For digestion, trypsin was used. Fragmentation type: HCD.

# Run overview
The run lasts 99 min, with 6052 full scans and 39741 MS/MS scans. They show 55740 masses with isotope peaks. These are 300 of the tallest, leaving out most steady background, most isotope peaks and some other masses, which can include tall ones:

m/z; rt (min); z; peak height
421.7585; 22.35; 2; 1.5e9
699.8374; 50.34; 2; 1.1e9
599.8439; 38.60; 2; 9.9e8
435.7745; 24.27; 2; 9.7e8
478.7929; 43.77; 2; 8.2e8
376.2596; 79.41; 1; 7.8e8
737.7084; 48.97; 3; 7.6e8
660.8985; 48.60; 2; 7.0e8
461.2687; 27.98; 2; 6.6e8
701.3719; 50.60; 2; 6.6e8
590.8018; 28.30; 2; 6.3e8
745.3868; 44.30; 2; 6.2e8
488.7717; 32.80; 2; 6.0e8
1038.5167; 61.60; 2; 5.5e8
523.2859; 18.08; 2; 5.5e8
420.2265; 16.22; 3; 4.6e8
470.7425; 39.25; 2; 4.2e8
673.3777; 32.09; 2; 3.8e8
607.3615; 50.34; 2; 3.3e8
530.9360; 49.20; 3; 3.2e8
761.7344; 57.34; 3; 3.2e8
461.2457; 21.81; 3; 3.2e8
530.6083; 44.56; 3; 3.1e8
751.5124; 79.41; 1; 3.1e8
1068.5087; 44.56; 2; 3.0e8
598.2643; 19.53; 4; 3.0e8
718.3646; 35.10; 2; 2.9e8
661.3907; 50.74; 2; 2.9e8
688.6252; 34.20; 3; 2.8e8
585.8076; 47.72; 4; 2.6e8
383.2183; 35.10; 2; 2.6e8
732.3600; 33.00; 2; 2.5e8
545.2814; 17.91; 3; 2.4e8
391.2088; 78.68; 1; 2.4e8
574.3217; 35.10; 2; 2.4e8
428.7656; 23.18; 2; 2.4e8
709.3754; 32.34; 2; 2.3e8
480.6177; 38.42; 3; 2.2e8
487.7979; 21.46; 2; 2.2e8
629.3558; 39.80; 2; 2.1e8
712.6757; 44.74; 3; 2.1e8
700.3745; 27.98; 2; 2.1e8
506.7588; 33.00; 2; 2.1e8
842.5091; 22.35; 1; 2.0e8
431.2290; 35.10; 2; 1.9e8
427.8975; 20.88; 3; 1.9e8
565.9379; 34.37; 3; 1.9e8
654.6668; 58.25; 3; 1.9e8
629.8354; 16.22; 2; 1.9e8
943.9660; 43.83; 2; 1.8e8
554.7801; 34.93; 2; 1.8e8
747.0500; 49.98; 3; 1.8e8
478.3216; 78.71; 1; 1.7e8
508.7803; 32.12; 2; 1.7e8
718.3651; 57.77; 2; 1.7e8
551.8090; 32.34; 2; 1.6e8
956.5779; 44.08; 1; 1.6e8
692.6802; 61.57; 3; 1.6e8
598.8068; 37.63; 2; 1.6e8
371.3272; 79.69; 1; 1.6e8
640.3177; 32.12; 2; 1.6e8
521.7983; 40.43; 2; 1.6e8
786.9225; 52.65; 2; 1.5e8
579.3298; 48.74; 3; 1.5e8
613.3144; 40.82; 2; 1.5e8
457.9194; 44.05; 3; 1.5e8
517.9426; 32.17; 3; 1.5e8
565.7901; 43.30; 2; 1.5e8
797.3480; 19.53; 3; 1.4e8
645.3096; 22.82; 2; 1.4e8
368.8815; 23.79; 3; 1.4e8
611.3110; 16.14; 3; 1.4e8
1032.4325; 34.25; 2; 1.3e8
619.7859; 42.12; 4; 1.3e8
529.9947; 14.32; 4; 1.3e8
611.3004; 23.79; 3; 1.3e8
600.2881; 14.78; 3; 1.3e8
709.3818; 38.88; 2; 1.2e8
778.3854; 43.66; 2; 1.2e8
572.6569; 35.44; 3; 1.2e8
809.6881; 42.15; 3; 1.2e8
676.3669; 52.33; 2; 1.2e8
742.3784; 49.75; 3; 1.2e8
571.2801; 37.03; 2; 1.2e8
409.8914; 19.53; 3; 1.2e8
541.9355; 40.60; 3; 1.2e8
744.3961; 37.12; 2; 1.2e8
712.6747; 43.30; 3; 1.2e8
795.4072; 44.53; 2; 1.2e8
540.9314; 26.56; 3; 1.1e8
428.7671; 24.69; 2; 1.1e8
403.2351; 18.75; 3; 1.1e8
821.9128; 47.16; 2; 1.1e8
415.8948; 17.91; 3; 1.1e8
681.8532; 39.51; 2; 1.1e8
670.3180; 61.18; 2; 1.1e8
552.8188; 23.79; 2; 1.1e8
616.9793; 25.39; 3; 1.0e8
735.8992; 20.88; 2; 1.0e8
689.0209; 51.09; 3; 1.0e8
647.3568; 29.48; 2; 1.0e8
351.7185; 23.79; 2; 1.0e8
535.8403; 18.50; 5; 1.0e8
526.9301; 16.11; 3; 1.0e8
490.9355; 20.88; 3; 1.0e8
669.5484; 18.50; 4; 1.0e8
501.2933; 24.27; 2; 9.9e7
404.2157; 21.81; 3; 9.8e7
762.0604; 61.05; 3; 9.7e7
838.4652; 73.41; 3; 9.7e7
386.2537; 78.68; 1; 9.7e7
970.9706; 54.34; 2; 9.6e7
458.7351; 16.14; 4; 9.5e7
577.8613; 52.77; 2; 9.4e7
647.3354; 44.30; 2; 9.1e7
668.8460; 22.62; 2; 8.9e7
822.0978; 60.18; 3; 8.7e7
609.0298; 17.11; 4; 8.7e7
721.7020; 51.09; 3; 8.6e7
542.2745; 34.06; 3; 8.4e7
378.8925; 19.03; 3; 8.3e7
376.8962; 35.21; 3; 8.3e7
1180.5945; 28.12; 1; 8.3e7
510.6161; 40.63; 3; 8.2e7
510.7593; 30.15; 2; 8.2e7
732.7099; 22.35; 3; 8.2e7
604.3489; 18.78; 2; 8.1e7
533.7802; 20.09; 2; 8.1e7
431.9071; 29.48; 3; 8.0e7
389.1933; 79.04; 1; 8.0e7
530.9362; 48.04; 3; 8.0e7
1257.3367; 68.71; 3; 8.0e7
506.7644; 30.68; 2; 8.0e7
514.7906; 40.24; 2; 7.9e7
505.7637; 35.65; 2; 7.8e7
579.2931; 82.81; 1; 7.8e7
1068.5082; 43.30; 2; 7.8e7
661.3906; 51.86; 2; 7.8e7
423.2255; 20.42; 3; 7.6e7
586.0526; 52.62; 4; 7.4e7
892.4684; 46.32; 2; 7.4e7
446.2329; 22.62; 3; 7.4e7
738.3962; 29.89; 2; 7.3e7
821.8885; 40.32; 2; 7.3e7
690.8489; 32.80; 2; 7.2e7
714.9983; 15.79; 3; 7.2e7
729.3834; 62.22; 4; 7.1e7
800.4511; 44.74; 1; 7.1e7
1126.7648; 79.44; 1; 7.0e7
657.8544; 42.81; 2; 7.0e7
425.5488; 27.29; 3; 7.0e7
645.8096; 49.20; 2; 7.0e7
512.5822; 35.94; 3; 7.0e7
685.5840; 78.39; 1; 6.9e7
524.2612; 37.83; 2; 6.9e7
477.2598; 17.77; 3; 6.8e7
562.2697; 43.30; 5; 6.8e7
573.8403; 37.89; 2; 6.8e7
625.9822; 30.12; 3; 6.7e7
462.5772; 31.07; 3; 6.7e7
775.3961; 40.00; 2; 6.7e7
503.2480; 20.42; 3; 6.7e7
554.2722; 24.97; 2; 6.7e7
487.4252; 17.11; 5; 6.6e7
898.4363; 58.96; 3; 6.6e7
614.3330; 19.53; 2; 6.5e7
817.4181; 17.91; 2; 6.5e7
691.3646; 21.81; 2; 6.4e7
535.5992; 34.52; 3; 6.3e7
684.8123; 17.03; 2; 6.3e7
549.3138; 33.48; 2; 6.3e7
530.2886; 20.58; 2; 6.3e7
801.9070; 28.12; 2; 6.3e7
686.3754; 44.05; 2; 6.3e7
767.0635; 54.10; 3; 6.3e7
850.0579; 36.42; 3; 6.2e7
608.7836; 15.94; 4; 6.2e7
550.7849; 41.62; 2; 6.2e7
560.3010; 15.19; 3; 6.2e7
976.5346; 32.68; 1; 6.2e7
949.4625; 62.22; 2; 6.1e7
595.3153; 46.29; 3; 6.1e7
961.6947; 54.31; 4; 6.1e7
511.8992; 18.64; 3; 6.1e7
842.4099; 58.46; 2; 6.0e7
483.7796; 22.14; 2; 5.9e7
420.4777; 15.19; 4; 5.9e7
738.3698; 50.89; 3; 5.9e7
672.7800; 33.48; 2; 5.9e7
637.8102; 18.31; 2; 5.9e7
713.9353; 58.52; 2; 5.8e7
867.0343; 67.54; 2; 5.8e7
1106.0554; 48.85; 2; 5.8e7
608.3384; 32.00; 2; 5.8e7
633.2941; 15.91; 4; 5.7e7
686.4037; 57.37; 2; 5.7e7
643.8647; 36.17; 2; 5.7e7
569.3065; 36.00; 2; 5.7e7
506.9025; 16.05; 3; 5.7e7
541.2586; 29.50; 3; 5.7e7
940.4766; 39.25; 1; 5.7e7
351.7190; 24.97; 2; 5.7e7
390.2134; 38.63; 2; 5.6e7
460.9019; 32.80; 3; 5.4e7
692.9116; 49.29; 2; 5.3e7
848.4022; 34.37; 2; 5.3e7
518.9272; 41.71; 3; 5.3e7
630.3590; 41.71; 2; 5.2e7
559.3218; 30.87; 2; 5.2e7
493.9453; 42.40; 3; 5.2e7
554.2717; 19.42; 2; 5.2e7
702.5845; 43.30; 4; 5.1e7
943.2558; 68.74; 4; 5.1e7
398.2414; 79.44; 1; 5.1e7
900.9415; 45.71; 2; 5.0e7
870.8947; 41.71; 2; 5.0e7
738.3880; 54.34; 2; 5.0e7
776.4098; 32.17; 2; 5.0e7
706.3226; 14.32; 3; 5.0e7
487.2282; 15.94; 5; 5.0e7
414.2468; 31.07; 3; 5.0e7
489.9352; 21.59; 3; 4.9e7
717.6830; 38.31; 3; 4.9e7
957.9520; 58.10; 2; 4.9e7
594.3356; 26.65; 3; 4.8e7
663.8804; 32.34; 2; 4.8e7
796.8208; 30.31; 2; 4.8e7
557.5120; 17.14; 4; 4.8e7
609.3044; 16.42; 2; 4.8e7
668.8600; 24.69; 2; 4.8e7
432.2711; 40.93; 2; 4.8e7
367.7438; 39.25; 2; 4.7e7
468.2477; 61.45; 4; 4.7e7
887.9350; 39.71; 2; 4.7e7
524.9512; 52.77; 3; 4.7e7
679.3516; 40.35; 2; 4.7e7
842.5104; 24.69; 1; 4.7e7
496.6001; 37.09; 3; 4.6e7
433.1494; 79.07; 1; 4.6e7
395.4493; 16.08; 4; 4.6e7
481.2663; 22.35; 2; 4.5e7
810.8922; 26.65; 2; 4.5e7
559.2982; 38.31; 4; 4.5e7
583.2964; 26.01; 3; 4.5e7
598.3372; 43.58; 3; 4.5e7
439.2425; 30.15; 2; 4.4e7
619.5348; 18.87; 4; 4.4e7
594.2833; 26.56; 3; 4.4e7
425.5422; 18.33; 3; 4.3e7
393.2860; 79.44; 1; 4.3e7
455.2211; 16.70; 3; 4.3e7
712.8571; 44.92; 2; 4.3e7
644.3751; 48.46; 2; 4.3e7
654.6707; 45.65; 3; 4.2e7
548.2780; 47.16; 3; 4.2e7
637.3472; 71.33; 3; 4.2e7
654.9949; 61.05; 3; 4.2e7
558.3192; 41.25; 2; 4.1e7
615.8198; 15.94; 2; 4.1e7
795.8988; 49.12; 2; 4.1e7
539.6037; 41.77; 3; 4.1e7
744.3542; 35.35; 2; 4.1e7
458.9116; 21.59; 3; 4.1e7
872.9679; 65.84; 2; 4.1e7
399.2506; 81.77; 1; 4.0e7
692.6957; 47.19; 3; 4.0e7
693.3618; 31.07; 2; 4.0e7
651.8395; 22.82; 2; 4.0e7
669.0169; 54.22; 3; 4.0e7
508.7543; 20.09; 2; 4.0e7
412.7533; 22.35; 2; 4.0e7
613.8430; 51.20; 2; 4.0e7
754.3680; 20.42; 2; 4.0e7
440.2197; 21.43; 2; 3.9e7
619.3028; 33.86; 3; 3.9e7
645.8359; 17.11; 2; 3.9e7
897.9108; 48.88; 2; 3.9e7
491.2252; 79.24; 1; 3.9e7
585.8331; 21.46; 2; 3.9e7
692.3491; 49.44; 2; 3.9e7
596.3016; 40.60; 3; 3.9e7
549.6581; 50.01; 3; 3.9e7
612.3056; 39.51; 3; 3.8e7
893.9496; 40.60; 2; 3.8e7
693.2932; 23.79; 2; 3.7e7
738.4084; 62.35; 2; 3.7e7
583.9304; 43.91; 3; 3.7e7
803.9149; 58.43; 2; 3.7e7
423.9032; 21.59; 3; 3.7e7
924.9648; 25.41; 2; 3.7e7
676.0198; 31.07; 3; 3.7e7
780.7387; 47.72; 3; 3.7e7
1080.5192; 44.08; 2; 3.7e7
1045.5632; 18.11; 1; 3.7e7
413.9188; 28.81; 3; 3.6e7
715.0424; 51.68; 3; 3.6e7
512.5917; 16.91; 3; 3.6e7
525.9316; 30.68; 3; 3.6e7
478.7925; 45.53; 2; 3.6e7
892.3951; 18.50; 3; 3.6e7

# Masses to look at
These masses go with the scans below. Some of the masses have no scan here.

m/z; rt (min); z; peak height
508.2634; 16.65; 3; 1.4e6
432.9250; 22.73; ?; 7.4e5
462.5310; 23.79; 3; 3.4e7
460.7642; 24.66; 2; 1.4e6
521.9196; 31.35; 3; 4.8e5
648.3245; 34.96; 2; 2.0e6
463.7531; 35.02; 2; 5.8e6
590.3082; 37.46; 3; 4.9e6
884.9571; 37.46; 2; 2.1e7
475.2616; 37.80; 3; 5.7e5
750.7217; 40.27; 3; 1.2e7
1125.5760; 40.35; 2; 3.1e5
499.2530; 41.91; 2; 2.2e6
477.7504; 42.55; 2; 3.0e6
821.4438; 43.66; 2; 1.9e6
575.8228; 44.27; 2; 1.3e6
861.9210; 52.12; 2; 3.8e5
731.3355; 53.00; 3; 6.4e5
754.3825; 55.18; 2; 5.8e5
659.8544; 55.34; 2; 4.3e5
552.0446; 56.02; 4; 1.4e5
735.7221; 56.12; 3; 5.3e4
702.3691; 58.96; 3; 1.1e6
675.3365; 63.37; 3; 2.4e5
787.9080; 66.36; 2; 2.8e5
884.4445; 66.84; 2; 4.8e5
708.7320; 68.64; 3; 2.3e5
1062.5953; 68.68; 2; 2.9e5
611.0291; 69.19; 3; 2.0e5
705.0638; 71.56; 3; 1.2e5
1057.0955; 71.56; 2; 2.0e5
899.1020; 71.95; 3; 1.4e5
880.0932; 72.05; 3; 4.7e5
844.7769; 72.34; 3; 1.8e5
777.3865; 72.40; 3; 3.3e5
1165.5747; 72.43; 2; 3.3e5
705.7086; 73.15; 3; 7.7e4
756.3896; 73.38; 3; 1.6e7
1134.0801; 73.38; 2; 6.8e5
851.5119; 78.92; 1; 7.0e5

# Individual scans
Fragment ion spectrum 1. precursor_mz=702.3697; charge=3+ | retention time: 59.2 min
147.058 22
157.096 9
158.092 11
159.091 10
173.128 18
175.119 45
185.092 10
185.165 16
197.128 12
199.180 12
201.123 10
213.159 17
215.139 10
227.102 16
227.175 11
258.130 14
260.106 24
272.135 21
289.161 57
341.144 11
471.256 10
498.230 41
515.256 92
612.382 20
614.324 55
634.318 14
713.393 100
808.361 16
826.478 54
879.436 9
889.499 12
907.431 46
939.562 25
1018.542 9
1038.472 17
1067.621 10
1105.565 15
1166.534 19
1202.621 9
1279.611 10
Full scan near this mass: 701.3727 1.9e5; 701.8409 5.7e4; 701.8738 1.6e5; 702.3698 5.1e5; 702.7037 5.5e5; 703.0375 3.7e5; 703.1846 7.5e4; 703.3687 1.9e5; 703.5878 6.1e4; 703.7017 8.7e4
Matched peaks:
mz,ion
175.119,y1
289.161,y2
515.256,y4
258.130,y4^2+
614.324,y5
713.393,y6
826.478,y7
939.562,y8
1067.621,y9
471.256,b4
634.318,b5
808.361,b6
907.431,b7
1038.472,b8
1166.534,b9
1279.611,b10
158.092,y1-NH3
272.135,y2-NH3
498.230,y4-NH3
879.436,a7
185.165,IV-CO internal
197.128,VP internal
199.180,LI-CO internal
213.159,IV internal
227.102,PE internal
227.175,LI internal
260.106,MQ internal
341.144,PEN internal
Sequence: KINDYC[Propionamide]VMQLIVVPENR, probability 45% / KLNDYC[Propionamide]VMQLIVVPENR, probability 45%

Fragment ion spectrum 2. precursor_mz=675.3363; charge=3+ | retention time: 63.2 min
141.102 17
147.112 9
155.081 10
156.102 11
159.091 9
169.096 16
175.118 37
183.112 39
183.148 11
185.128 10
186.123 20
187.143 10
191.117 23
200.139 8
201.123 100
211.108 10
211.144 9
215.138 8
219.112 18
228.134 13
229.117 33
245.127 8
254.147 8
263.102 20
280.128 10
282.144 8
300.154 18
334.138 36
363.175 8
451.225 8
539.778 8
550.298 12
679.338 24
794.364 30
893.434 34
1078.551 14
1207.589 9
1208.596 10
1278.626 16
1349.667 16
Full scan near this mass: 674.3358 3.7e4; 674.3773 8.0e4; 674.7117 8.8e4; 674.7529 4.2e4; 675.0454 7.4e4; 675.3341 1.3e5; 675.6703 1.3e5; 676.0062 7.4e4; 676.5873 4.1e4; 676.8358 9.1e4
Matched peaks:
mz,ion
175.118,y1
451.225,y3
550.298,y4
679.338,y5
794.364,y6
893.434,y7
1078.551,y8
539.778,y8^2+
1207.589,y9
1278.626,y10
1349.667,y11
229.117,b2
300.154,b3
211.108,b2-H2O
282.144,b3-H2O
201.123,a2
185.128,IA internal
191.117,AF-CO internal
219.112,AF internal
263.102,FD internal
334.138,AFD internal
1208.596,y9 M+1
Sequence: EVAFDIAAEK[Carbamidomethyl]VDEVFER, probability 90%

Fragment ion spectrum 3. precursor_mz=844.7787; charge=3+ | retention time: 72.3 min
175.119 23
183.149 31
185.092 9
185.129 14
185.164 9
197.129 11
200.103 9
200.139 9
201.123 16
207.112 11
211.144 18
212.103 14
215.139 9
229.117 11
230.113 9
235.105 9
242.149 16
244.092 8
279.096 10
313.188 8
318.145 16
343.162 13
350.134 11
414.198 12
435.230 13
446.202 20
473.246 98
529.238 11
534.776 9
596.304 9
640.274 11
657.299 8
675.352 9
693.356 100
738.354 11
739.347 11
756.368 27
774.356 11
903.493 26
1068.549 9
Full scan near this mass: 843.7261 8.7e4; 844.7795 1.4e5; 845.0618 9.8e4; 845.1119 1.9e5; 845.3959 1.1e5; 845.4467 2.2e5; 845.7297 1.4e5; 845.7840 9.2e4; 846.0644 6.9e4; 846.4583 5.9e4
Matched peaks:
mz,ion
596.304,y5
693.356,y6
903.493,y8
657.299,b6
756.368,b7
1068.549,b10
675.352,y6-H2O
640.274,b6-NH3
738.354,b7-H2O
739.347,b7-NH3
244.092,GGE internal
313.188,IQA internal
318.145,PGY internal
343.162,VGGE internal
350.134,AYD internal
446.202,PGYQ internal
Sequence: QWVGGEVIQALAYDVPIPGYQTK, probability 90%

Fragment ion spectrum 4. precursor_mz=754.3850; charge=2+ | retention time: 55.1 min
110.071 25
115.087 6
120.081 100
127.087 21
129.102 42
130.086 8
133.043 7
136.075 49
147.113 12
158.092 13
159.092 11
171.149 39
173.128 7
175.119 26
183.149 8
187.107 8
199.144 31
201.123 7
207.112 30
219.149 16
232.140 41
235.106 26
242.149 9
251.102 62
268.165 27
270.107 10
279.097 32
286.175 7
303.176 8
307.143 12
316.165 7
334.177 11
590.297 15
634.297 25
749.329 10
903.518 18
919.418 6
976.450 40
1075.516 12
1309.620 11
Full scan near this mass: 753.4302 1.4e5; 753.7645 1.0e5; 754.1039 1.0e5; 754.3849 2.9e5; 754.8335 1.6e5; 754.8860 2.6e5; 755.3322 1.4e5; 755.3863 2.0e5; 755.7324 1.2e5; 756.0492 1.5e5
Matched peaks:
mz,ion
175.119,y1
232.140,y2
634.297,y5
749.329,y6
976.450,y9
1075.516,y10
1309.620,y12
199.144,b2
286.175,b3
158.092,y1-NH3
268.165,b3-H2O
171.149,a2
187.107,VS internal
207.112,SF-CO internal
235.106,SF internal
316.165,VSF-H2O internal
334.177,VSF internal
120.081,imm(F)
Sequence: VVSFVGGLDLC[Propionamide]DGR, probability 70% / none of these, probability 30%

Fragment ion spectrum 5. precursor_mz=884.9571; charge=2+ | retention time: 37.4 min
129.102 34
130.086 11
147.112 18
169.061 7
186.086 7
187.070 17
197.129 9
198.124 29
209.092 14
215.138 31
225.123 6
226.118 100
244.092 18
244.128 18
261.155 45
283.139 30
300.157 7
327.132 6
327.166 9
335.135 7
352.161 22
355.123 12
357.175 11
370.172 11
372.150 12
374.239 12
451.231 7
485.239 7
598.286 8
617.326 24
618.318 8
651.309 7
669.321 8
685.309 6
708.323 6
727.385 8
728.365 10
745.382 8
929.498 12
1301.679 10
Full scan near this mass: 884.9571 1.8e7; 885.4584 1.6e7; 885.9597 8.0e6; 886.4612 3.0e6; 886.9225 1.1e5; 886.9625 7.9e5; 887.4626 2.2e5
Matched peaks:
mz,ion
147.112,y1
261.155,y2
374.239,y3
617.326,y6
745.382,y7
929.498,y9
1301.679,y13
129.102,y1-H2O
130.086,y1-NH3
244.128,y2-NH3
727.385,y7-H2O
728.365,y7-NH3
225.123,b2-H2O
215.138,a2
244.092,GGE internal
283.139,PQG internal
300.157,VEA internal
357.175,EIN internal
370.172,PQGS internal
372.150,QGGE internal
Sequence: ELPQGSVEALQGGEINK, probability 90%

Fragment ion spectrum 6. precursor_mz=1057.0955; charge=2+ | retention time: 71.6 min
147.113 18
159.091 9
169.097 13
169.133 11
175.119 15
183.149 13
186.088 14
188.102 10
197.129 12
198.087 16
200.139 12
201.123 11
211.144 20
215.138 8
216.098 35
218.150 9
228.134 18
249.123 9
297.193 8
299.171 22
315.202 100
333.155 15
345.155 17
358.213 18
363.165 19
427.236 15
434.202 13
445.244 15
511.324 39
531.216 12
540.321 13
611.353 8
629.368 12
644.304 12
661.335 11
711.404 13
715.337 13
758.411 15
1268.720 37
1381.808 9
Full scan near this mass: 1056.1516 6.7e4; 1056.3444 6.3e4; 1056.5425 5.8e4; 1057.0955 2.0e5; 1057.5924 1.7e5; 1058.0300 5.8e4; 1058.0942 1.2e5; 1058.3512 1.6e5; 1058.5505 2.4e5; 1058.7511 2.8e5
Matched peaks:
mz,ion
147.113,y1
218.150,y2
315.202,y3
511.324,y5
711.404,y7
1268.720,y12
1381.808,y13
216.098,b2
363.165,b3
434.202,b4
661.335,b6
200.139,y2-H2O
201.123,y2-NH3
297.193,y3-H2O
198.087,b2-H2O
345.155,b3-H2O
531.216,b5-NH3
644.304,b6-NH3
715.337,b7-NH3
188.102,a2
169.097,PA internal
169.133,PV-CO internal
183.149,LP-CO internal
186.088,AN internal
197.129,PV internal
211.144,LP internal
228.134,NL internal
249.123,TF internal
299.171,ANL internal
333.155,FAN internal
358.213,PLF internal
445.244,PLFS internal
629.368,PLFSIA internal
Sequence: NTFANLALPLFSIAEPVPAK, probability 90%

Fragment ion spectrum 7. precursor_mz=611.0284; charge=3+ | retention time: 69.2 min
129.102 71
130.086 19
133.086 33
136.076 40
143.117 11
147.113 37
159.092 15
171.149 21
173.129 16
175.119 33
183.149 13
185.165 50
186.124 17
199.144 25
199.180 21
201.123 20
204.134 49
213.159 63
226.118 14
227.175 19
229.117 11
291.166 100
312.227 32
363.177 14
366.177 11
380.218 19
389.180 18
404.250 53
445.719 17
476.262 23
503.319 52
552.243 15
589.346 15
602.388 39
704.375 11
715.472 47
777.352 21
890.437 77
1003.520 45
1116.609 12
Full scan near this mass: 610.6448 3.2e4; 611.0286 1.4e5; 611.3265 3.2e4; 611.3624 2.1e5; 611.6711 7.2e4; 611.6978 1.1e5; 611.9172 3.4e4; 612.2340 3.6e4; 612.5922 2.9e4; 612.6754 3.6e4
Matched peaks:
mz,ion
147.113,y1
204.134,y2
291.166,y3
404.250,y4
503.319,y5
602.388,y6
715.472,y7
476.262,b4
589.346,b5
704.375,b6
890.437,b8
445.719,b8^2+
1003.520,b9
1116.609,b10
129.102,y1-H2O
130.086,y1-NH3
186.124,y2-H2O
183.149,a2
171.149,VV-CO internal
173.129,LS-CO internal
185.165,LV-CO internal
199.144,VV internal
199.180,LI-CO internal
201.123,LS internal
213.159,LV internal
226.118,PQ internal
227.175,LI internal
229.117,ID internal
312.227,LVV internal
363.177,PQH internal
366.177,HID internal
Sequence: LPQHIDADLILVVLSGK, probability 99%

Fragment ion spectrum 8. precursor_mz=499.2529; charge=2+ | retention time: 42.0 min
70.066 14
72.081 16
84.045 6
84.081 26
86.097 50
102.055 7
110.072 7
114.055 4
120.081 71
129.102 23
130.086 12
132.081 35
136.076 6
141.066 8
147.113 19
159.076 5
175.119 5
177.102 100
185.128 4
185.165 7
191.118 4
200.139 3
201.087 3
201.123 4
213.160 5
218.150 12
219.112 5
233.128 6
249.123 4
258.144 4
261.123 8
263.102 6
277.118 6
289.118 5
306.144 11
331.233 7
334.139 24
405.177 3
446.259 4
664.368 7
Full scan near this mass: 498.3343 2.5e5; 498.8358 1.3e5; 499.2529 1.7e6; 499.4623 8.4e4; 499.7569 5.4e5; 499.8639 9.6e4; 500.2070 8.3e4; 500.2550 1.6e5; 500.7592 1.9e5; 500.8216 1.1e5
Matched peaks:
mz,ion
147.113,y1
218.150,y2
331.233,y3
446.259,y4
664.368,y6
334.139,b2
405.177,b3
129.102,y1-H2O
130.086,y1-NH3
200.139,y2-H2O
201.123,y2-NH3
177.102,a1
306.144,a2
185.128,LA internal
191.118,AF-CO internal
201.087,EA internal
219.112,AF internal
263.102,FD internal
84.045,imm(E-H2O)
84.081,imm(K-NH3)
86.097,imm(L/I)
102.055,imm(E)
120.081,imm(F)
Sequence: [Carbamidomethyl]-FEAFDLAK, probability 65% / FE[Carbamidomethyl]AFDLAK, probability 10% / none of these, probability 25%

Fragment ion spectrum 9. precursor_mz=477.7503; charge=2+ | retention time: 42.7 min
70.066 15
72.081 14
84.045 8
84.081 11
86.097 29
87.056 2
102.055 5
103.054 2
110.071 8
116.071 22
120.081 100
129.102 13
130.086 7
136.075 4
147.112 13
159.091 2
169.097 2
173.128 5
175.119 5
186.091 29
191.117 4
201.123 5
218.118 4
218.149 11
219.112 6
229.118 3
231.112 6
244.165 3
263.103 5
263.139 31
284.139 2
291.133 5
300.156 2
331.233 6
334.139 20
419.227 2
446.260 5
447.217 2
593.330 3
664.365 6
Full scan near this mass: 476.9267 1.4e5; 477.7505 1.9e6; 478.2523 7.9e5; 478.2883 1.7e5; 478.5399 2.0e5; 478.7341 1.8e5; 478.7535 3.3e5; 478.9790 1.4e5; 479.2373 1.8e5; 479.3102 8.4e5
Matched peaks:
mz,ion
147.112,y1
218.149,y2
331.233,y3
446.260,y4
593.330,y5
664.365,y6
291.133,b2
129.102,y1-H2O
130.086,y1-NH3
201.123,y2-NH3
263.139,a2
191.117,AF-CO internal
219.112,AF internal
229.118,DL internal
263.103,FD internal
300.156,DLA internal
334.139,AFD internal
84.081,imm(K-NH3)
86.097,imm(L/I)
120.081,imm(F)
Sequence: FE[Methyl]AFDLAK, probability 90%

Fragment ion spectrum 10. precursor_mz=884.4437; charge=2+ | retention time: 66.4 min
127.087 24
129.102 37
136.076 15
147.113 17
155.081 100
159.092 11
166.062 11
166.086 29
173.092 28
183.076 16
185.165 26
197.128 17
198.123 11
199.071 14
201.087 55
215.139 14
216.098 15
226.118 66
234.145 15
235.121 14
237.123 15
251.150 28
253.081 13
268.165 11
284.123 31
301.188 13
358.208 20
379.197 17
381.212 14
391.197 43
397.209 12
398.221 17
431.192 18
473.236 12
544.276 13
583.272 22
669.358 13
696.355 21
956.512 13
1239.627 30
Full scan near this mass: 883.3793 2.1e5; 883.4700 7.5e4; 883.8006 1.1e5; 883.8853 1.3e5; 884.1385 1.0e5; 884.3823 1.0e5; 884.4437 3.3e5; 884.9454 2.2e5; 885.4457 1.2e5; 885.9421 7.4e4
Matched peaks:
mz,ion
147.113,y1
234.145,y2
381.212,y3
583.272,y5
696.355,y6
956.512,y8
1239.627,y11
201.087,b2
129.102,y1-H2O
183.076,b2-H2O
397.209,b4-H2O
173.092,a2
284.123,PGE internal
431.192,PGEF internal
544.276,PGEFL internal
Sequence: EALTNPGEFLLSDFSK, probability 99%

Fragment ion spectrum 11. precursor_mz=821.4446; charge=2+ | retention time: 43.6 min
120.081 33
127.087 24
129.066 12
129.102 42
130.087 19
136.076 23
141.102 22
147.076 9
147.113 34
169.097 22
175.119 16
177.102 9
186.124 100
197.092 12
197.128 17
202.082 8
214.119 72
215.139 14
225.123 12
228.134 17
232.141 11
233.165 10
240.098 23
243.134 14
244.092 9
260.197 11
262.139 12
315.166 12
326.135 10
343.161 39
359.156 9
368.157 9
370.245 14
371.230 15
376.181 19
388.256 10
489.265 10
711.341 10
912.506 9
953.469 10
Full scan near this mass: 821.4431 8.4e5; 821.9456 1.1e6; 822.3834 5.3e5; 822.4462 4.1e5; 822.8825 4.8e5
Matched peaks:
mz,ion
147.113,y1
260.197,y2
388.256,y3
214.119,b2
343.161,b3
129.102,y1-H2O
130.087,y1-NH3
370.245,y3-H2O
371.230,y3-NH3
197.092,b2-NH3
326.135,b3-NH3
186.124,a2
315.166,a3
202.082,NS internal
215.139,EL-CO internal
225.123,EL-H2O internal
228.134,LN internal
243.134,EL internal
Sequence: NVELEQQLNSVQLK, probability 90%

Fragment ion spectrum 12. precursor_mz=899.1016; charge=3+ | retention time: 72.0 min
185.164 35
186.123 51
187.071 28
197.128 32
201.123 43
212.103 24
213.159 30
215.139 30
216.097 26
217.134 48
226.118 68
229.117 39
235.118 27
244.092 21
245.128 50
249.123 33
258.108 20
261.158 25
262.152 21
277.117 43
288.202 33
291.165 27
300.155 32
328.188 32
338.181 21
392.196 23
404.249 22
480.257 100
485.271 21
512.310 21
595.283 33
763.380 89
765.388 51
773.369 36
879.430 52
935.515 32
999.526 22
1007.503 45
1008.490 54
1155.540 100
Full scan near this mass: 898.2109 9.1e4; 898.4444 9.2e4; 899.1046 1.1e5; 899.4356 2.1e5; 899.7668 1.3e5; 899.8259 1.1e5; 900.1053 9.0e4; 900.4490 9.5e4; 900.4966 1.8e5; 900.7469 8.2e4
Matched peaks:
mz,ion
338.181,y2
480.257,y4
595.283,y5
765.388,y7
879.430,y8
1155.540,y10
485.271,b4
763.380,b6
1007.503,b8
392.196,y3-NH3
258.108,DAA internal
300.155,IAD internal
Sequence: K[Carbamidomethyl]IADMFPFFEGTVFENGIDAAYR, probability 60% / [Carbamidomethyl]-KIADMFPFFEGTVFENGIDAAYR, probability 25%

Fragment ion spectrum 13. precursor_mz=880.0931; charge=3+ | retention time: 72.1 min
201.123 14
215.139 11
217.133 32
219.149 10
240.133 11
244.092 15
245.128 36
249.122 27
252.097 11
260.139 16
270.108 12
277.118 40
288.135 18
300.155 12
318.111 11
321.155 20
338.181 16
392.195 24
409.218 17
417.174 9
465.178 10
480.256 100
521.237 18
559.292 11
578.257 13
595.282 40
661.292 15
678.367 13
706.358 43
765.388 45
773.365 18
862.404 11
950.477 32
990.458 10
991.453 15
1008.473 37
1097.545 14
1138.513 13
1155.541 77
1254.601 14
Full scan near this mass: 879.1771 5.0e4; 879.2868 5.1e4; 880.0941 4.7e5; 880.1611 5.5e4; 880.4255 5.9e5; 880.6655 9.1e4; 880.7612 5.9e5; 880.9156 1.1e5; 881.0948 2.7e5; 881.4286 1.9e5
Matched peaks:
mz,ion
338.181,y2
409.218,y3
480.256,y4
595.282,y5
765.388,y7
1008.473,y9
1155.541,y10
1254.601,y11
559.292,b5
706.358,b6
950.477,b8
1097.545,b9
321.155,y2-NH3
392.195,y3-NH3
578.257,y5-NH3
862.404,y8-NH3
990.458,y9-H2O
991.453,y9-NH3
1138.513,y10-NH3
678.367,a6
201.123,TV internal
217.133,FP-CO internal
244.092,EN internal
245.128,FP internal
249.122,FE-CO internal
277.118,FE internal
300.155,IAD internal
318.111,ADM internal
465.178,ADMF internal
521.237,PFFE internal
Sequence: KIADMFPFFEGTVFENGIDAAYR, probability 99%

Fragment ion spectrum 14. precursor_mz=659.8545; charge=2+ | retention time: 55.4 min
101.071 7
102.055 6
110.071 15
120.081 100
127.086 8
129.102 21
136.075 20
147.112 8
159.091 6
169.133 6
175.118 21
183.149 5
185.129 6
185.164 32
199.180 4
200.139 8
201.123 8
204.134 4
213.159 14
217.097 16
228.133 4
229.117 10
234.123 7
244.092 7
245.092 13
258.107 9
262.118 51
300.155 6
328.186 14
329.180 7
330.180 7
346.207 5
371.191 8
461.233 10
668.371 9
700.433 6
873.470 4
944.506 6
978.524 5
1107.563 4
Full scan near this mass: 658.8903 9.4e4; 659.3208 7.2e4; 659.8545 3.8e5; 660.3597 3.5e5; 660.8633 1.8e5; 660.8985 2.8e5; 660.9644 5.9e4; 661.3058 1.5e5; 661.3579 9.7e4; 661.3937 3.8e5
Matched peaks:
mz,ion
147.112,y1
346.207,y3
461.233,y4
873.470,y8
944.506,y9
262.118,b2
129.102,y1-H2O
200.139,y2-H2O
201.123,y2-NH3
329.180,y3-NH3
245.092,b2-NH3
234.123,a2
185.129,IA internal
228.133,NI internal
229.117,DL internal
244.092,DQ internal
258.107,AAD internal
300.155,ADL internal
371.191,IAAD internal
101.071,imm(Q)
120.081,imm(F)
Sequence: FNIAADLIDQAK, probability 99%

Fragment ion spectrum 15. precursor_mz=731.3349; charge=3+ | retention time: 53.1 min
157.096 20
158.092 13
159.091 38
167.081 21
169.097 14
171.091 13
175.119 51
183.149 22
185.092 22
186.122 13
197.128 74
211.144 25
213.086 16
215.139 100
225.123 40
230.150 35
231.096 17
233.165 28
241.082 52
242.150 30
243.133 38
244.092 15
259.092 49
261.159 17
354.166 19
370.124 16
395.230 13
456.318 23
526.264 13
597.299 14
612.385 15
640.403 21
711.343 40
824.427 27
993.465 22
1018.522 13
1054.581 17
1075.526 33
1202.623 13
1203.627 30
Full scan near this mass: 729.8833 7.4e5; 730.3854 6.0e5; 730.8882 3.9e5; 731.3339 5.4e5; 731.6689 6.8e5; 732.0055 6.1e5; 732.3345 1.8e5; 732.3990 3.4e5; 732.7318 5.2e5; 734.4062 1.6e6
Matched peaks:
mz,ion
175.119,y1
526.264,y4
597.299,y5
711.343,y6
824.427,y7
1075.526,y10
243.133,b2
158.092,y1-NH3
225.123,b2-H2O
354.166,b3-H2O
215.139,a2
Sequence: ELEEEIENMGGHLNAYTSR, probability 90%

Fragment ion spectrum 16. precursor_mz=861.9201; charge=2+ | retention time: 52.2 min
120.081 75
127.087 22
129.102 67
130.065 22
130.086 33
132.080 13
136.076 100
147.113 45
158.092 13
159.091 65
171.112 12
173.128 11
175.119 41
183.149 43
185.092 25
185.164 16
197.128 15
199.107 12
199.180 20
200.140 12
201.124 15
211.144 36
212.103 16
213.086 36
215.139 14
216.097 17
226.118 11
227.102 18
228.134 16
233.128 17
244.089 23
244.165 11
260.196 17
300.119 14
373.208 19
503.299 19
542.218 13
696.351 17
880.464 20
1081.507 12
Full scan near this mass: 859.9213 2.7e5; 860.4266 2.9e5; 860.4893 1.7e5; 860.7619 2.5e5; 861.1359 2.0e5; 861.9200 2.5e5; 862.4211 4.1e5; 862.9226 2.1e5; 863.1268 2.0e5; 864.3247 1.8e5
Matched peaks:
mz,ion
147.113,y1
260.196,y2
503.299,y4
880.464,y7
129.102,y1-H2O
130.086,y1-NH3
300.119,PDS internal
542.218,PDSNQ internal
136.076,imm(Y)
159.091,imm(W)
Sequence: STPDSNQIYVDGWLK, probability 70% / none of these, probability 30%

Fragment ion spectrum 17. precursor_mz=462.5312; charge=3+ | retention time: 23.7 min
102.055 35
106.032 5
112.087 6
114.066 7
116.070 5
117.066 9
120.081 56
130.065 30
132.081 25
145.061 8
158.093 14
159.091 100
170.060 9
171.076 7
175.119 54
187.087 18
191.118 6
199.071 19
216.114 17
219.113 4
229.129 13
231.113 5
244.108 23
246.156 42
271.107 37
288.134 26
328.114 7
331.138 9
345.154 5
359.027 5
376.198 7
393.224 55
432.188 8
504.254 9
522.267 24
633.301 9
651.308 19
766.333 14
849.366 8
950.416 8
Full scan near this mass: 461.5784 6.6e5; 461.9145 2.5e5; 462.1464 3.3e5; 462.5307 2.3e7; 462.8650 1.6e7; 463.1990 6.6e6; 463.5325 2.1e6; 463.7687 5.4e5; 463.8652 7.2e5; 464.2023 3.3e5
Matched peaks: nothing assigned
Sequence: none found

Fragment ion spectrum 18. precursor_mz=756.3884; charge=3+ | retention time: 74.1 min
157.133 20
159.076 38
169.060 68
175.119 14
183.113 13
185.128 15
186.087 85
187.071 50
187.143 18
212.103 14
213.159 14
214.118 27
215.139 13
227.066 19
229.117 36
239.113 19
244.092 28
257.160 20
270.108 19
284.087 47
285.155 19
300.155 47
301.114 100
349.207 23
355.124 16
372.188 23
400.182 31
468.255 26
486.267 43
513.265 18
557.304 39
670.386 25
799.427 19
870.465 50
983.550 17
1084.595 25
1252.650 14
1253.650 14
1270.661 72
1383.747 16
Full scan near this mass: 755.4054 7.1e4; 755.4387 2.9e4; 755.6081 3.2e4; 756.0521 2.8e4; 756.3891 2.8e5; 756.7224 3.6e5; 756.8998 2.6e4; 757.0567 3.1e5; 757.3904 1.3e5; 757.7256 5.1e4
Matched peaks:
mz,ion
349.207,y3
486.267,y4
557.304,y5
670.386,y6
799.427,y7
870.465,y8
983.550,y9
1084.595,y10
1270.661,y12
1383.747,y13
186.087,b2
301.114,b3
468.255,y4-H2O
1252.650,y12-H2O
169.060,b2-NH3
284.087,b3-NH3
355.124,b4-NH3
157.133,AI-CO internal
159.076,DA-CO internal
185.128,AI internal
187.071,DA internal
187.143,TI-CO internal
213.159,VL internal
214.118,GGV internal
215.139,TI internal
229.117,LD internal
239.113,HT internal
244.092,QD internal
285.155,AGGV internal
300.155,LDA internal
1253.650,y12-H2O M+1
Sequence: GQDAGGVLDAIGETIAEIAHTTK, probability 99%

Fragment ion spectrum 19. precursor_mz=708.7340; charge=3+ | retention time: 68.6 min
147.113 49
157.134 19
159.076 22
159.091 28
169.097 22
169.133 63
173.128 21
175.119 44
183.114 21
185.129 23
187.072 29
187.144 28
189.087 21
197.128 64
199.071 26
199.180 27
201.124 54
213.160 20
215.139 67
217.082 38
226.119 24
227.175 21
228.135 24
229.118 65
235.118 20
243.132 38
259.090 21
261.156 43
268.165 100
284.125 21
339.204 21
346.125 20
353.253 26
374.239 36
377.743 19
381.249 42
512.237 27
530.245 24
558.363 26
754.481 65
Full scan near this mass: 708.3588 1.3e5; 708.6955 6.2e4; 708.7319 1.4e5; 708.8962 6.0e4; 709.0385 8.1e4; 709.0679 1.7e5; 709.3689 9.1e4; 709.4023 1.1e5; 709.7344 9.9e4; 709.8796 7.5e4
Matched peaks:
mz,ion
147.113,y1
261.156,y2
374.239,y3
558.363,y5
754.481,y7
377.743,y7^2+
229.118,b2
530.245,b5
512.237,b5-H2O
201.124,a2
268.165,APV internal
339.204,APVA internal
346.125,SEE internal
381.249,LAPV internal
Sequence: IDAETLVVSEELAPVAILNK, probability 90%

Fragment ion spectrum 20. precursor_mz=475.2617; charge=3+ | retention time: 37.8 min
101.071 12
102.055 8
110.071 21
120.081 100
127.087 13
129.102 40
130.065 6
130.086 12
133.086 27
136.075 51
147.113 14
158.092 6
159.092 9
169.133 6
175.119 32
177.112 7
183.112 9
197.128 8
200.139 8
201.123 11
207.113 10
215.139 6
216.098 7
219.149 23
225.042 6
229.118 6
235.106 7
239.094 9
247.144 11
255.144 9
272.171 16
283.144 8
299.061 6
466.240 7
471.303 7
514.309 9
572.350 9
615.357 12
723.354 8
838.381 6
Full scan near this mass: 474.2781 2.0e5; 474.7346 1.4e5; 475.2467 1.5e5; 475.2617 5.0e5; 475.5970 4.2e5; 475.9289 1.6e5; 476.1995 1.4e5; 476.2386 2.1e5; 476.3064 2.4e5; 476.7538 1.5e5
Matched peaks:
mz,ion
175.119,y1
272.171,y2
514.309,y4
615.357,y5
247.144,b2
158.092,y1-NH3
255.144,y2-NH3
219.149,a2
197.128,LT-H2O internal
207.113,YA-CO internal
215.139,LT internal
216.098,SQ internal
235.106,YA internal
101.071,imm(Q)
120.081,imm(F)
136.075,imm(Y)
Sequence: VFYASQLTAK[Carbamyl]PR, probability 20% / VFYASQITAK[Carbamyl]PR, probability 20% / none of these, probability 60%

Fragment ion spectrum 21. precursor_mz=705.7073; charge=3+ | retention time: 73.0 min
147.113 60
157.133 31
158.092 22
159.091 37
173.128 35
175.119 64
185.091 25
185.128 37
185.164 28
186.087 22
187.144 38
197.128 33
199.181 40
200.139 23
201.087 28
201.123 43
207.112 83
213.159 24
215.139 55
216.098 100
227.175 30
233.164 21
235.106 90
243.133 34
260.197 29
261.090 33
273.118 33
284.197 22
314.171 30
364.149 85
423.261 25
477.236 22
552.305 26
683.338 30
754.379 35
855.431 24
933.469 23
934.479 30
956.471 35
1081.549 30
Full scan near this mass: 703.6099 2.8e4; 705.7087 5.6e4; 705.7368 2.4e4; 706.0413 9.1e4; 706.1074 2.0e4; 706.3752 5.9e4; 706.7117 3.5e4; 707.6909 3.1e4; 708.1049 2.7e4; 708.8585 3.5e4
Matched peaks:
mz,ion
147.113,y1
260.197,y2
423.261,y3
552.305,y4
683.338,y5
754.379,y6
855.431,y7
956.471,y8
235.106,b2
364.149,b3
477.236,b4
933.469,b9
207.112,a2
273.118,SQG internal
284.197,GLL internal
314.171,AEI internal
Sequence: YAEILASQGLLTTAMEYLK, probability 99%

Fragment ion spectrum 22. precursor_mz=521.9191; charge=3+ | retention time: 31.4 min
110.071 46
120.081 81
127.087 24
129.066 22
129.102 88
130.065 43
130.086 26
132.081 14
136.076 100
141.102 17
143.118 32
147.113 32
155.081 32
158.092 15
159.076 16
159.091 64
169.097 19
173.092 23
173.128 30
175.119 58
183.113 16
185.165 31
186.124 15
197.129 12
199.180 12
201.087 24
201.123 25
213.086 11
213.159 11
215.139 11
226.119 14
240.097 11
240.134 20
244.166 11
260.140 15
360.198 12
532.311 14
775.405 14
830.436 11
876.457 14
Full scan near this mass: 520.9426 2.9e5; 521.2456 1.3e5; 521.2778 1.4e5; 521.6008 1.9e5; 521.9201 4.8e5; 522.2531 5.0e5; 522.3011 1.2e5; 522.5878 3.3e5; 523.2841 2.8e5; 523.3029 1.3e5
Matched peaks:
mz,ion
147.113,y1
532.311,y4
775.405,y6
876.457,y7
201.087,b2
129.102,y1-H2O
130.086,y1-NH3
173.092,a2
159.091,imm(W)
Sequence: EAAETWTGWAK[Carbamidomethyl]EK, probability 30% / EAAETWTGWAKE[Carbamidomethyl]K, probability 5% / none of these, probability 65%

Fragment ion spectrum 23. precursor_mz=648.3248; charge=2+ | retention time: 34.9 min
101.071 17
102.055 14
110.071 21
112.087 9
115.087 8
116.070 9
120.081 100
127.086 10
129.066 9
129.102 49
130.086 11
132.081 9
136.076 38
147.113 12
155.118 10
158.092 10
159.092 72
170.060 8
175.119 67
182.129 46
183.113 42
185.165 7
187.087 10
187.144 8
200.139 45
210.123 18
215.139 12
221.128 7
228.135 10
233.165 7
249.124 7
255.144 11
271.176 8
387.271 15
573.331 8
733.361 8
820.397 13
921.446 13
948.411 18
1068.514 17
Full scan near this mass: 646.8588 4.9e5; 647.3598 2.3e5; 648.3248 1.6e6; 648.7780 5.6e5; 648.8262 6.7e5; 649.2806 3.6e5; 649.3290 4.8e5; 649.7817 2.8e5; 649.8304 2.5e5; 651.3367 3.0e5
Matched peaks:
mz,ion
175.119,y1
387.271,y3
573.331,y5
733.361,y6
820.397,y7
921.446,y8
1068.514,y9
228.135,b2
158.092,y1-NH3
271.176,y2-NH3
210.123,b2-H2O
101.071,a1
200.139,a2
221.128,FT-CO internal
249.124,FT internal
112.087,imm(R-NH3)
120.081,imm(F)
Sequence: QVFTSC[Carbamidomethyl]ADVLR, probability 99%

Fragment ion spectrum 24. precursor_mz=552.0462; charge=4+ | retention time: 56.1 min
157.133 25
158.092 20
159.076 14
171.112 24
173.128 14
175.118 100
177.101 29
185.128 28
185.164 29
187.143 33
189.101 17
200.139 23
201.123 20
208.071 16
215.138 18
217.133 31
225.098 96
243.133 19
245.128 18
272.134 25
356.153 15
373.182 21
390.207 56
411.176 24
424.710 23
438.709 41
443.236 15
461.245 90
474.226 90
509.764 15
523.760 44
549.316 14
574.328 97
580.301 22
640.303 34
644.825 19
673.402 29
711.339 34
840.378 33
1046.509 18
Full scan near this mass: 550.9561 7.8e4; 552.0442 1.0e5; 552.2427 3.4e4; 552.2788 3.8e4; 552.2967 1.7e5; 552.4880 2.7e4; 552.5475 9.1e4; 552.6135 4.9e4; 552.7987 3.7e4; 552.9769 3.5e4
Matched peaks:
mz,ion
175.118,y1
390.207,y3
461.245,y4
574.328,y5
673.402,y6
225.098,b2
411.176,b3
438.709,b7^2+
474.226,b8^2+
1046.509,b9
523.760,b9^2+
580.301,b10^2+
644.825,b11^2+
158.092,y1-NH3
272.134,y2-NH3
373.182,y3-NH3
443.236,y4-H2O
157.133,IA-CO internal
171.112,AV internal
185.128,IA internal
215.138,IE-CO internal
217.133,PF-CO internal
243.133,IE internal
245.128,PF internal
Sequence: SHWLNTHAVIEPFVIATNR, probability 99%

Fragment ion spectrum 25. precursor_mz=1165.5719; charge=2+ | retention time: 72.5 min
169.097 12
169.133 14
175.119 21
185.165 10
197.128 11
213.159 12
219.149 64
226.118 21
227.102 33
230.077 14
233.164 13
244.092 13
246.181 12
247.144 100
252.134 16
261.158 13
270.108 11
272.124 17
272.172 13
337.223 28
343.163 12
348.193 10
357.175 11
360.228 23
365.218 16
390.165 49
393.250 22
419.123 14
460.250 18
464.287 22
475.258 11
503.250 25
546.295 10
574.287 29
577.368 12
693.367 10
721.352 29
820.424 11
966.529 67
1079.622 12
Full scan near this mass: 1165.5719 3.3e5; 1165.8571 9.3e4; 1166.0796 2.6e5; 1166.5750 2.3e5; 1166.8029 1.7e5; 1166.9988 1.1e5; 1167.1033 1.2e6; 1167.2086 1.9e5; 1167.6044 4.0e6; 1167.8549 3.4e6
Matched peaks:
mz,ion
246.181,y2
393.250,y3
464.287,y4
577.368,y5
966.529,y8
1079.622,y9
247.144,b2
360.228,b3
219.149,a2
348.193,YLA internal
390.165,PEY internal
419.123,C[Carbamidomethyl]EE internal
503.250,IPEY internal
574.287,PEYLA internal
721.352,PEYLAF internal
Sequence: VFIMDNC[Carbamidomethyl]EELIPEYLAFVK, probability 90%

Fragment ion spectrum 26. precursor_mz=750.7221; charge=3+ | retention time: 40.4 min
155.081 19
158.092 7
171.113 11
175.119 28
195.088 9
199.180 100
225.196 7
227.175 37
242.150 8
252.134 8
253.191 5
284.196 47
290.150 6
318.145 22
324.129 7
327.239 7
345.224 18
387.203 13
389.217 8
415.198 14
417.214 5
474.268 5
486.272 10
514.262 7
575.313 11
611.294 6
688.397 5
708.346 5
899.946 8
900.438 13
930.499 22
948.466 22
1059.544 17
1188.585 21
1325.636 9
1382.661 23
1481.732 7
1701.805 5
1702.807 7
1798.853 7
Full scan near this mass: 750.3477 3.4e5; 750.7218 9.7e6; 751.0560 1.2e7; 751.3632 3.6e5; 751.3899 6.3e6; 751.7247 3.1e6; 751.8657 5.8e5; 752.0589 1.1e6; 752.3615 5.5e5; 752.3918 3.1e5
Matched peaks:
mz,ion
175.119,y1
345.224,y3
474.268,y4
575.313,y5
688.397,y6
930.499,y9
1059.544,y10
1188.585,y11
1325.636,y12
1382.661,y13
1481.732,y14
1701.805,y16
1798.853,y17
899.946,y17^2+
948.466,y18^2+
227.175,b2
284.196,b3
158.092,y1-NH3
199.180,a2
155.081,PG internal
171.113,IG internal
195.088,GH internal
242.150,QL internal
252.134,PPG internal
318.145,PGY internal
324.129,GHE internal
415.198,PPGY internal
417.214,PGYV internal
514.262,PPGYV internal
611.294,PGYVGH internal
1702.807,y16 M+1
Sequence: LIGAPPGYVGHEEGGQLTEAVR, probability 99%

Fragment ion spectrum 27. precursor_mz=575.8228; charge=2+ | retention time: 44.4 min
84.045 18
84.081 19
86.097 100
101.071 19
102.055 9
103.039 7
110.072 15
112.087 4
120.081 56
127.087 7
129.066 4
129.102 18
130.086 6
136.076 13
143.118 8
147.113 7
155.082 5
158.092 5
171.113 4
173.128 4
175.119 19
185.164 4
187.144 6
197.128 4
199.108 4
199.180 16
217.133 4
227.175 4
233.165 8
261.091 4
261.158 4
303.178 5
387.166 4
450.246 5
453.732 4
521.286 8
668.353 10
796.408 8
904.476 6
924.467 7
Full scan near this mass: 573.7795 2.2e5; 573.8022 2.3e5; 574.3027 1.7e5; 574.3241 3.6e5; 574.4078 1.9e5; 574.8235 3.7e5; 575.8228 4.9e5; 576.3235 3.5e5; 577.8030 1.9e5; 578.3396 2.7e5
Matched peaks:
mz,ion
175.119,y1
303.178,y3
450.246,y4
521.286,y5
668.353,y6
796.408,y7
924.467,y8
227.175,b2
158.092,y1-NH3
199.180,a2
129.066,GA internal
84.045,imm(Q-NH3)
86.097,imm(L/I)
101.071,imm(Q)
112.087,imm(R-NH3)
120.081,imm(F)
Sequence: LLQQFAFGAR, probability 99%

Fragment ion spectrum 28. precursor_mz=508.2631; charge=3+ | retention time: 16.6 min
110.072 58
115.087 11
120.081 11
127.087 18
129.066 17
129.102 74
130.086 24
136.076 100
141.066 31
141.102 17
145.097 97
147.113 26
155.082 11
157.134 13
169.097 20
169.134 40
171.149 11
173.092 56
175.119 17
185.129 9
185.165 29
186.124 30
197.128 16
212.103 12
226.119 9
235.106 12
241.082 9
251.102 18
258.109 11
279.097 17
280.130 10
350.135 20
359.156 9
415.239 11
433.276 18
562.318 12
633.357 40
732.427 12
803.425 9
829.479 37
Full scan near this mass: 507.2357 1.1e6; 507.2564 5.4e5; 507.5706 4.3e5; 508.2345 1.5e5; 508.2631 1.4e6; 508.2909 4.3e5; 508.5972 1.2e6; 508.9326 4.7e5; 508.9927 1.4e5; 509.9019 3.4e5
Matched peaks:
mz,ion
147.113,y1
433.276,y3
562.318,y4
633.357,y5
732.427,y6
829.479,y7
415.239,y7^2+
173.092,b2
359.156,b4
129.102,y1-H2O
130.086,y1-NH3
155.082,b2-H2O
226.119,b3-H2O
145.097,a2
169.134,PV-CO internal
197.128,PV internal
235.106,YA internal
251.102,DY-CO internal
258.109,AAD internal
279.097,DY internal
350.135,ADY internal
136.076,imm(Y)
Sequence: TAADYATPVAEK[Carbamidomethyl]TK, probability 70% / none of these, probability 30%

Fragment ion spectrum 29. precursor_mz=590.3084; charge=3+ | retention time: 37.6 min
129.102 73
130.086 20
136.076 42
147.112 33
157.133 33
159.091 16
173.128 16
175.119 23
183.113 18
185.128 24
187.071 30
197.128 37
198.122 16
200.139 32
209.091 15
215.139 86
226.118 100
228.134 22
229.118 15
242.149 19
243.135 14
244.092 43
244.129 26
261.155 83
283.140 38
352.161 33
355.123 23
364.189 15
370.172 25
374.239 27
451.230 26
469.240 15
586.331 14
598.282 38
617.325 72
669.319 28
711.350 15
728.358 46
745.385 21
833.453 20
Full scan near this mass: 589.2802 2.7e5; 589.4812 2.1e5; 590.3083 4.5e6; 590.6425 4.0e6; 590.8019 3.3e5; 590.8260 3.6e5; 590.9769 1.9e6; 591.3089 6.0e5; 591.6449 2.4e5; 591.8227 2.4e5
Same neutral mass as scan 5, in a different charge state and at about the same time. Shared peaks include that scan's y1, y2, y3, y6 and y7.
Matched peaks:
mz,ion
147.112,y1
261.155,y2
374.239,y3
617.325,y6
745.385,y7
243.135,b2
129.102,y1-H2O
130.086,y1-NH3
244.129,y2-NH3
728.358,y7-NH3
364.189,y7-H2O^2+
215.139,a2
244.092,GGE internal
283.140,PQG internal
370.172,PQGS internal
469.240,PQGSV internal
598.282,PQGSVE internal
Sequence: ELPQGSVEALQGGEINK, probability 90%

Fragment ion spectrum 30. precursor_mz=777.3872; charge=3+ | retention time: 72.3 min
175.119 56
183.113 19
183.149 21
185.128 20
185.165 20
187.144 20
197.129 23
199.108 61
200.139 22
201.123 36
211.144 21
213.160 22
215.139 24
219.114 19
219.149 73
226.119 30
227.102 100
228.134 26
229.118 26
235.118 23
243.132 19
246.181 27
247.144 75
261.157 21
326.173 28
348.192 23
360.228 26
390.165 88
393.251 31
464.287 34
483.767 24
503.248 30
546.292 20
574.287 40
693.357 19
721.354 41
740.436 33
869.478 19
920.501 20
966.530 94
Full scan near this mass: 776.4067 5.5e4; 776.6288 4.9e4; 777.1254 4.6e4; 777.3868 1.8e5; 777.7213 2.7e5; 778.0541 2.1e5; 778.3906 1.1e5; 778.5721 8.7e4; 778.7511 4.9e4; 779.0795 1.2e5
The same neutral mass as scan 25, in a different charge state and at about the same time. Shared peaks include that scan's b2, b3, y2, y3, y4 and y8.
Matched peaks:
mz,ion
246.181,y2
393.251,y3
197.129,y3^2+
464.287,y4
740.436,y6
869.478,y7
966.530,y8
483.767,y8^2+
247.144,b2
360.228,b3
219.149,a2
348.192,YLA internal
390.165,PEY internal
503.248,IPEY internal
574.287,PEYLA internal
721.354,PEYLAF internal
Sequence: VFIMDNC[Carbamidomethyl]EELIPEYLAFVK, probability 90%

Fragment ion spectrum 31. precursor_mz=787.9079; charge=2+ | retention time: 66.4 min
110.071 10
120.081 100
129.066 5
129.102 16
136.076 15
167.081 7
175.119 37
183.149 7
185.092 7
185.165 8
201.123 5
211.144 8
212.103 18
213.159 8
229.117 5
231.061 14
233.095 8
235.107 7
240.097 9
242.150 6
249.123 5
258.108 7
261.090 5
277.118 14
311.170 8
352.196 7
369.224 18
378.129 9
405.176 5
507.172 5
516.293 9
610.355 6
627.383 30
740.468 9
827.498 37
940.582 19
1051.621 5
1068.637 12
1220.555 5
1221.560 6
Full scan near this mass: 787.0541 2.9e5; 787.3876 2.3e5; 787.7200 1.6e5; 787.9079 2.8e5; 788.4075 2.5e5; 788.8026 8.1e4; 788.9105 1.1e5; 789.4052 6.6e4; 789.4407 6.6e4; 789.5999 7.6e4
Matched peaks:
mz,ion
175.119,y1
627.383,y5
740.468,y6
827.498,y7
940.582,y8
1068.637,y9
231.061,b2
378.129,b3
507.172,b4
610.355,y5-NH3
1051.621,y9-NH3
183.149,LP-CO internal
201.123,LS internal
211.144,LP internal
240.097,EQ-H2O internal
242.150,QL internal
249.123,FE-CO internal
258.108,EQ internal
277.118,FE internal
405.176,FEQ internal
120.081,imm(F)
Sequence: DDFEQLSLPILER, probability 99%

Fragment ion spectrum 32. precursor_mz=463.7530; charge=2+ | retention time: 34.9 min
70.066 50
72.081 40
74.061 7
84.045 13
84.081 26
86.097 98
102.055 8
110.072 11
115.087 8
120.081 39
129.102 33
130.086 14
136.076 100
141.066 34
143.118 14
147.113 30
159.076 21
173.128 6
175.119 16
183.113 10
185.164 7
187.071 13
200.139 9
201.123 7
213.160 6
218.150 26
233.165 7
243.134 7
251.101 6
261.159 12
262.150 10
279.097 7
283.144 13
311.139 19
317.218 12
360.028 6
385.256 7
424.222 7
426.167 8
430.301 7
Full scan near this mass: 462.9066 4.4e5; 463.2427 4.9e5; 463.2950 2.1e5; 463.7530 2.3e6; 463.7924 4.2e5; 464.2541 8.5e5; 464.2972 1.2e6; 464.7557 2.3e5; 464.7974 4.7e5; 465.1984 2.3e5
Matched peaks:
mz,ion
147.113,y1
218.150,y2
317.218,y3
430.301,y4
187.071,b2
129.102,y1-H2O
130.086,y1-NH3
200.139,y2-H2O
201.123,y2-NH3
159.076,a2
185.164,LV-CO internal
213.160,LV internal
233.165,FL-CO internal
251.101,DY-CO internal
261.159,FL internal
279.097,DY internal
283.144,YF-CO internal
311.139,YF internal
424.222,YFL internal
426.167,DYF internal
72.081,imm(V)
84.081,imm(K-NH3)
86.097,imm(L/I)
120.081,imm(F)
136.076,imm(Y)
Sequence: ADYFLVAK, probability 99%

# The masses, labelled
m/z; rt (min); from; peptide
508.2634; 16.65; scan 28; TAADYATPVAEK[Carbamidomethyl]TK (uncertain)
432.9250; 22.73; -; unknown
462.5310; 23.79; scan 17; unknown
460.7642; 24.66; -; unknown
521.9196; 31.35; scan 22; EAAETWTGWAK[Carbamidomethyl]EK (only a guess)
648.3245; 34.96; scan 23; QVFTSC[Carbamidomethyl]ADVLR
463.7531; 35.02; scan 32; ADYFLVAK
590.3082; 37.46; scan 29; ELPQGSVEALQGGEINK
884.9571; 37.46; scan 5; ELPQGSVEALQGGEINK
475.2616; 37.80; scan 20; VFYASQLTAK[Carbamyl]PR (only a guess)
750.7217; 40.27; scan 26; LIGAPPGYVGHEEGGQLTEAVR
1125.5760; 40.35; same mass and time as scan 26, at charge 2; LIGAPPGYVGHEEGGQLTEAVR
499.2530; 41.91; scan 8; [Carbamidomethyl]-FEAFDLAK (uncertain)
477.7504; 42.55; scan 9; FE[Methyl]AFDLAK
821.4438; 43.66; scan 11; NVELEQQLNSVQLK
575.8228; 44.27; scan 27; LLQQFAFGAR
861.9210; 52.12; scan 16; STPDSNQIYVDGWLK (uncertain)
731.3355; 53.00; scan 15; ELEEEIENMGGHLNAYTSR
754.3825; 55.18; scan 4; VVSFVGGLDLC[Propionamide]DGR (uncertain)
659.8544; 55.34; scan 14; FNIAADLIDQAK
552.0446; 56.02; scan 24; SHWLNTHAVIEPFVIATNR
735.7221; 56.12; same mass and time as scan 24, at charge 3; SHWLNTHAVIEPFVIATNR
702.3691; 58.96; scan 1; KINDYC[Propionamide]VMQLIVVPENR (I or L uncertain)
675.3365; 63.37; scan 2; EVAFDIAAEK[Carbamidomethyl]VDEVFER
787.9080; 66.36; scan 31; DDFEQLSLPILER
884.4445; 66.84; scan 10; EALTNPGEFLLSDFSK
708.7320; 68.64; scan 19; IDAETLVVSEELAPVAILNK
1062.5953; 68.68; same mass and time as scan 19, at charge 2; IDAETLVVSEELAPVAILNK
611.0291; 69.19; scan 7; LPQHIDADLILVVLSGK
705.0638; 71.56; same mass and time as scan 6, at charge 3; NTFANLALPLFSIAEPVPAK
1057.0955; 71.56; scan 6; NTFANLALPLFSIAEPVPAK
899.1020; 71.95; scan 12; K[Carbamidomethyl]IADMFPFFEGTVFENGIDAAYR (site uncertain)
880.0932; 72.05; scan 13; KIADMFPFFEGTVFENGIDAAYR
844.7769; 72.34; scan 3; QWVGGEVIQALAYDVPIPGYQTK
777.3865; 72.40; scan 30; VFIMDNC[Carbamidomethyl]EELIPEYLAFVK
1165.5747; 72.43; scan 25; VFIMDNC[Carbamidomethyl]EELIPEYLAFVK
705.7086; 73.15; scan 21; YAEILASQGLLTTAMEYLK
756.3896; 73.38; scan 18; GQDAGGVLDAIGETIAEIAHTTK
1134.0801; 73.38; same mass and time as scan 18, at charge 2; GQDAGGVLDAIGETIAEIAHTTK
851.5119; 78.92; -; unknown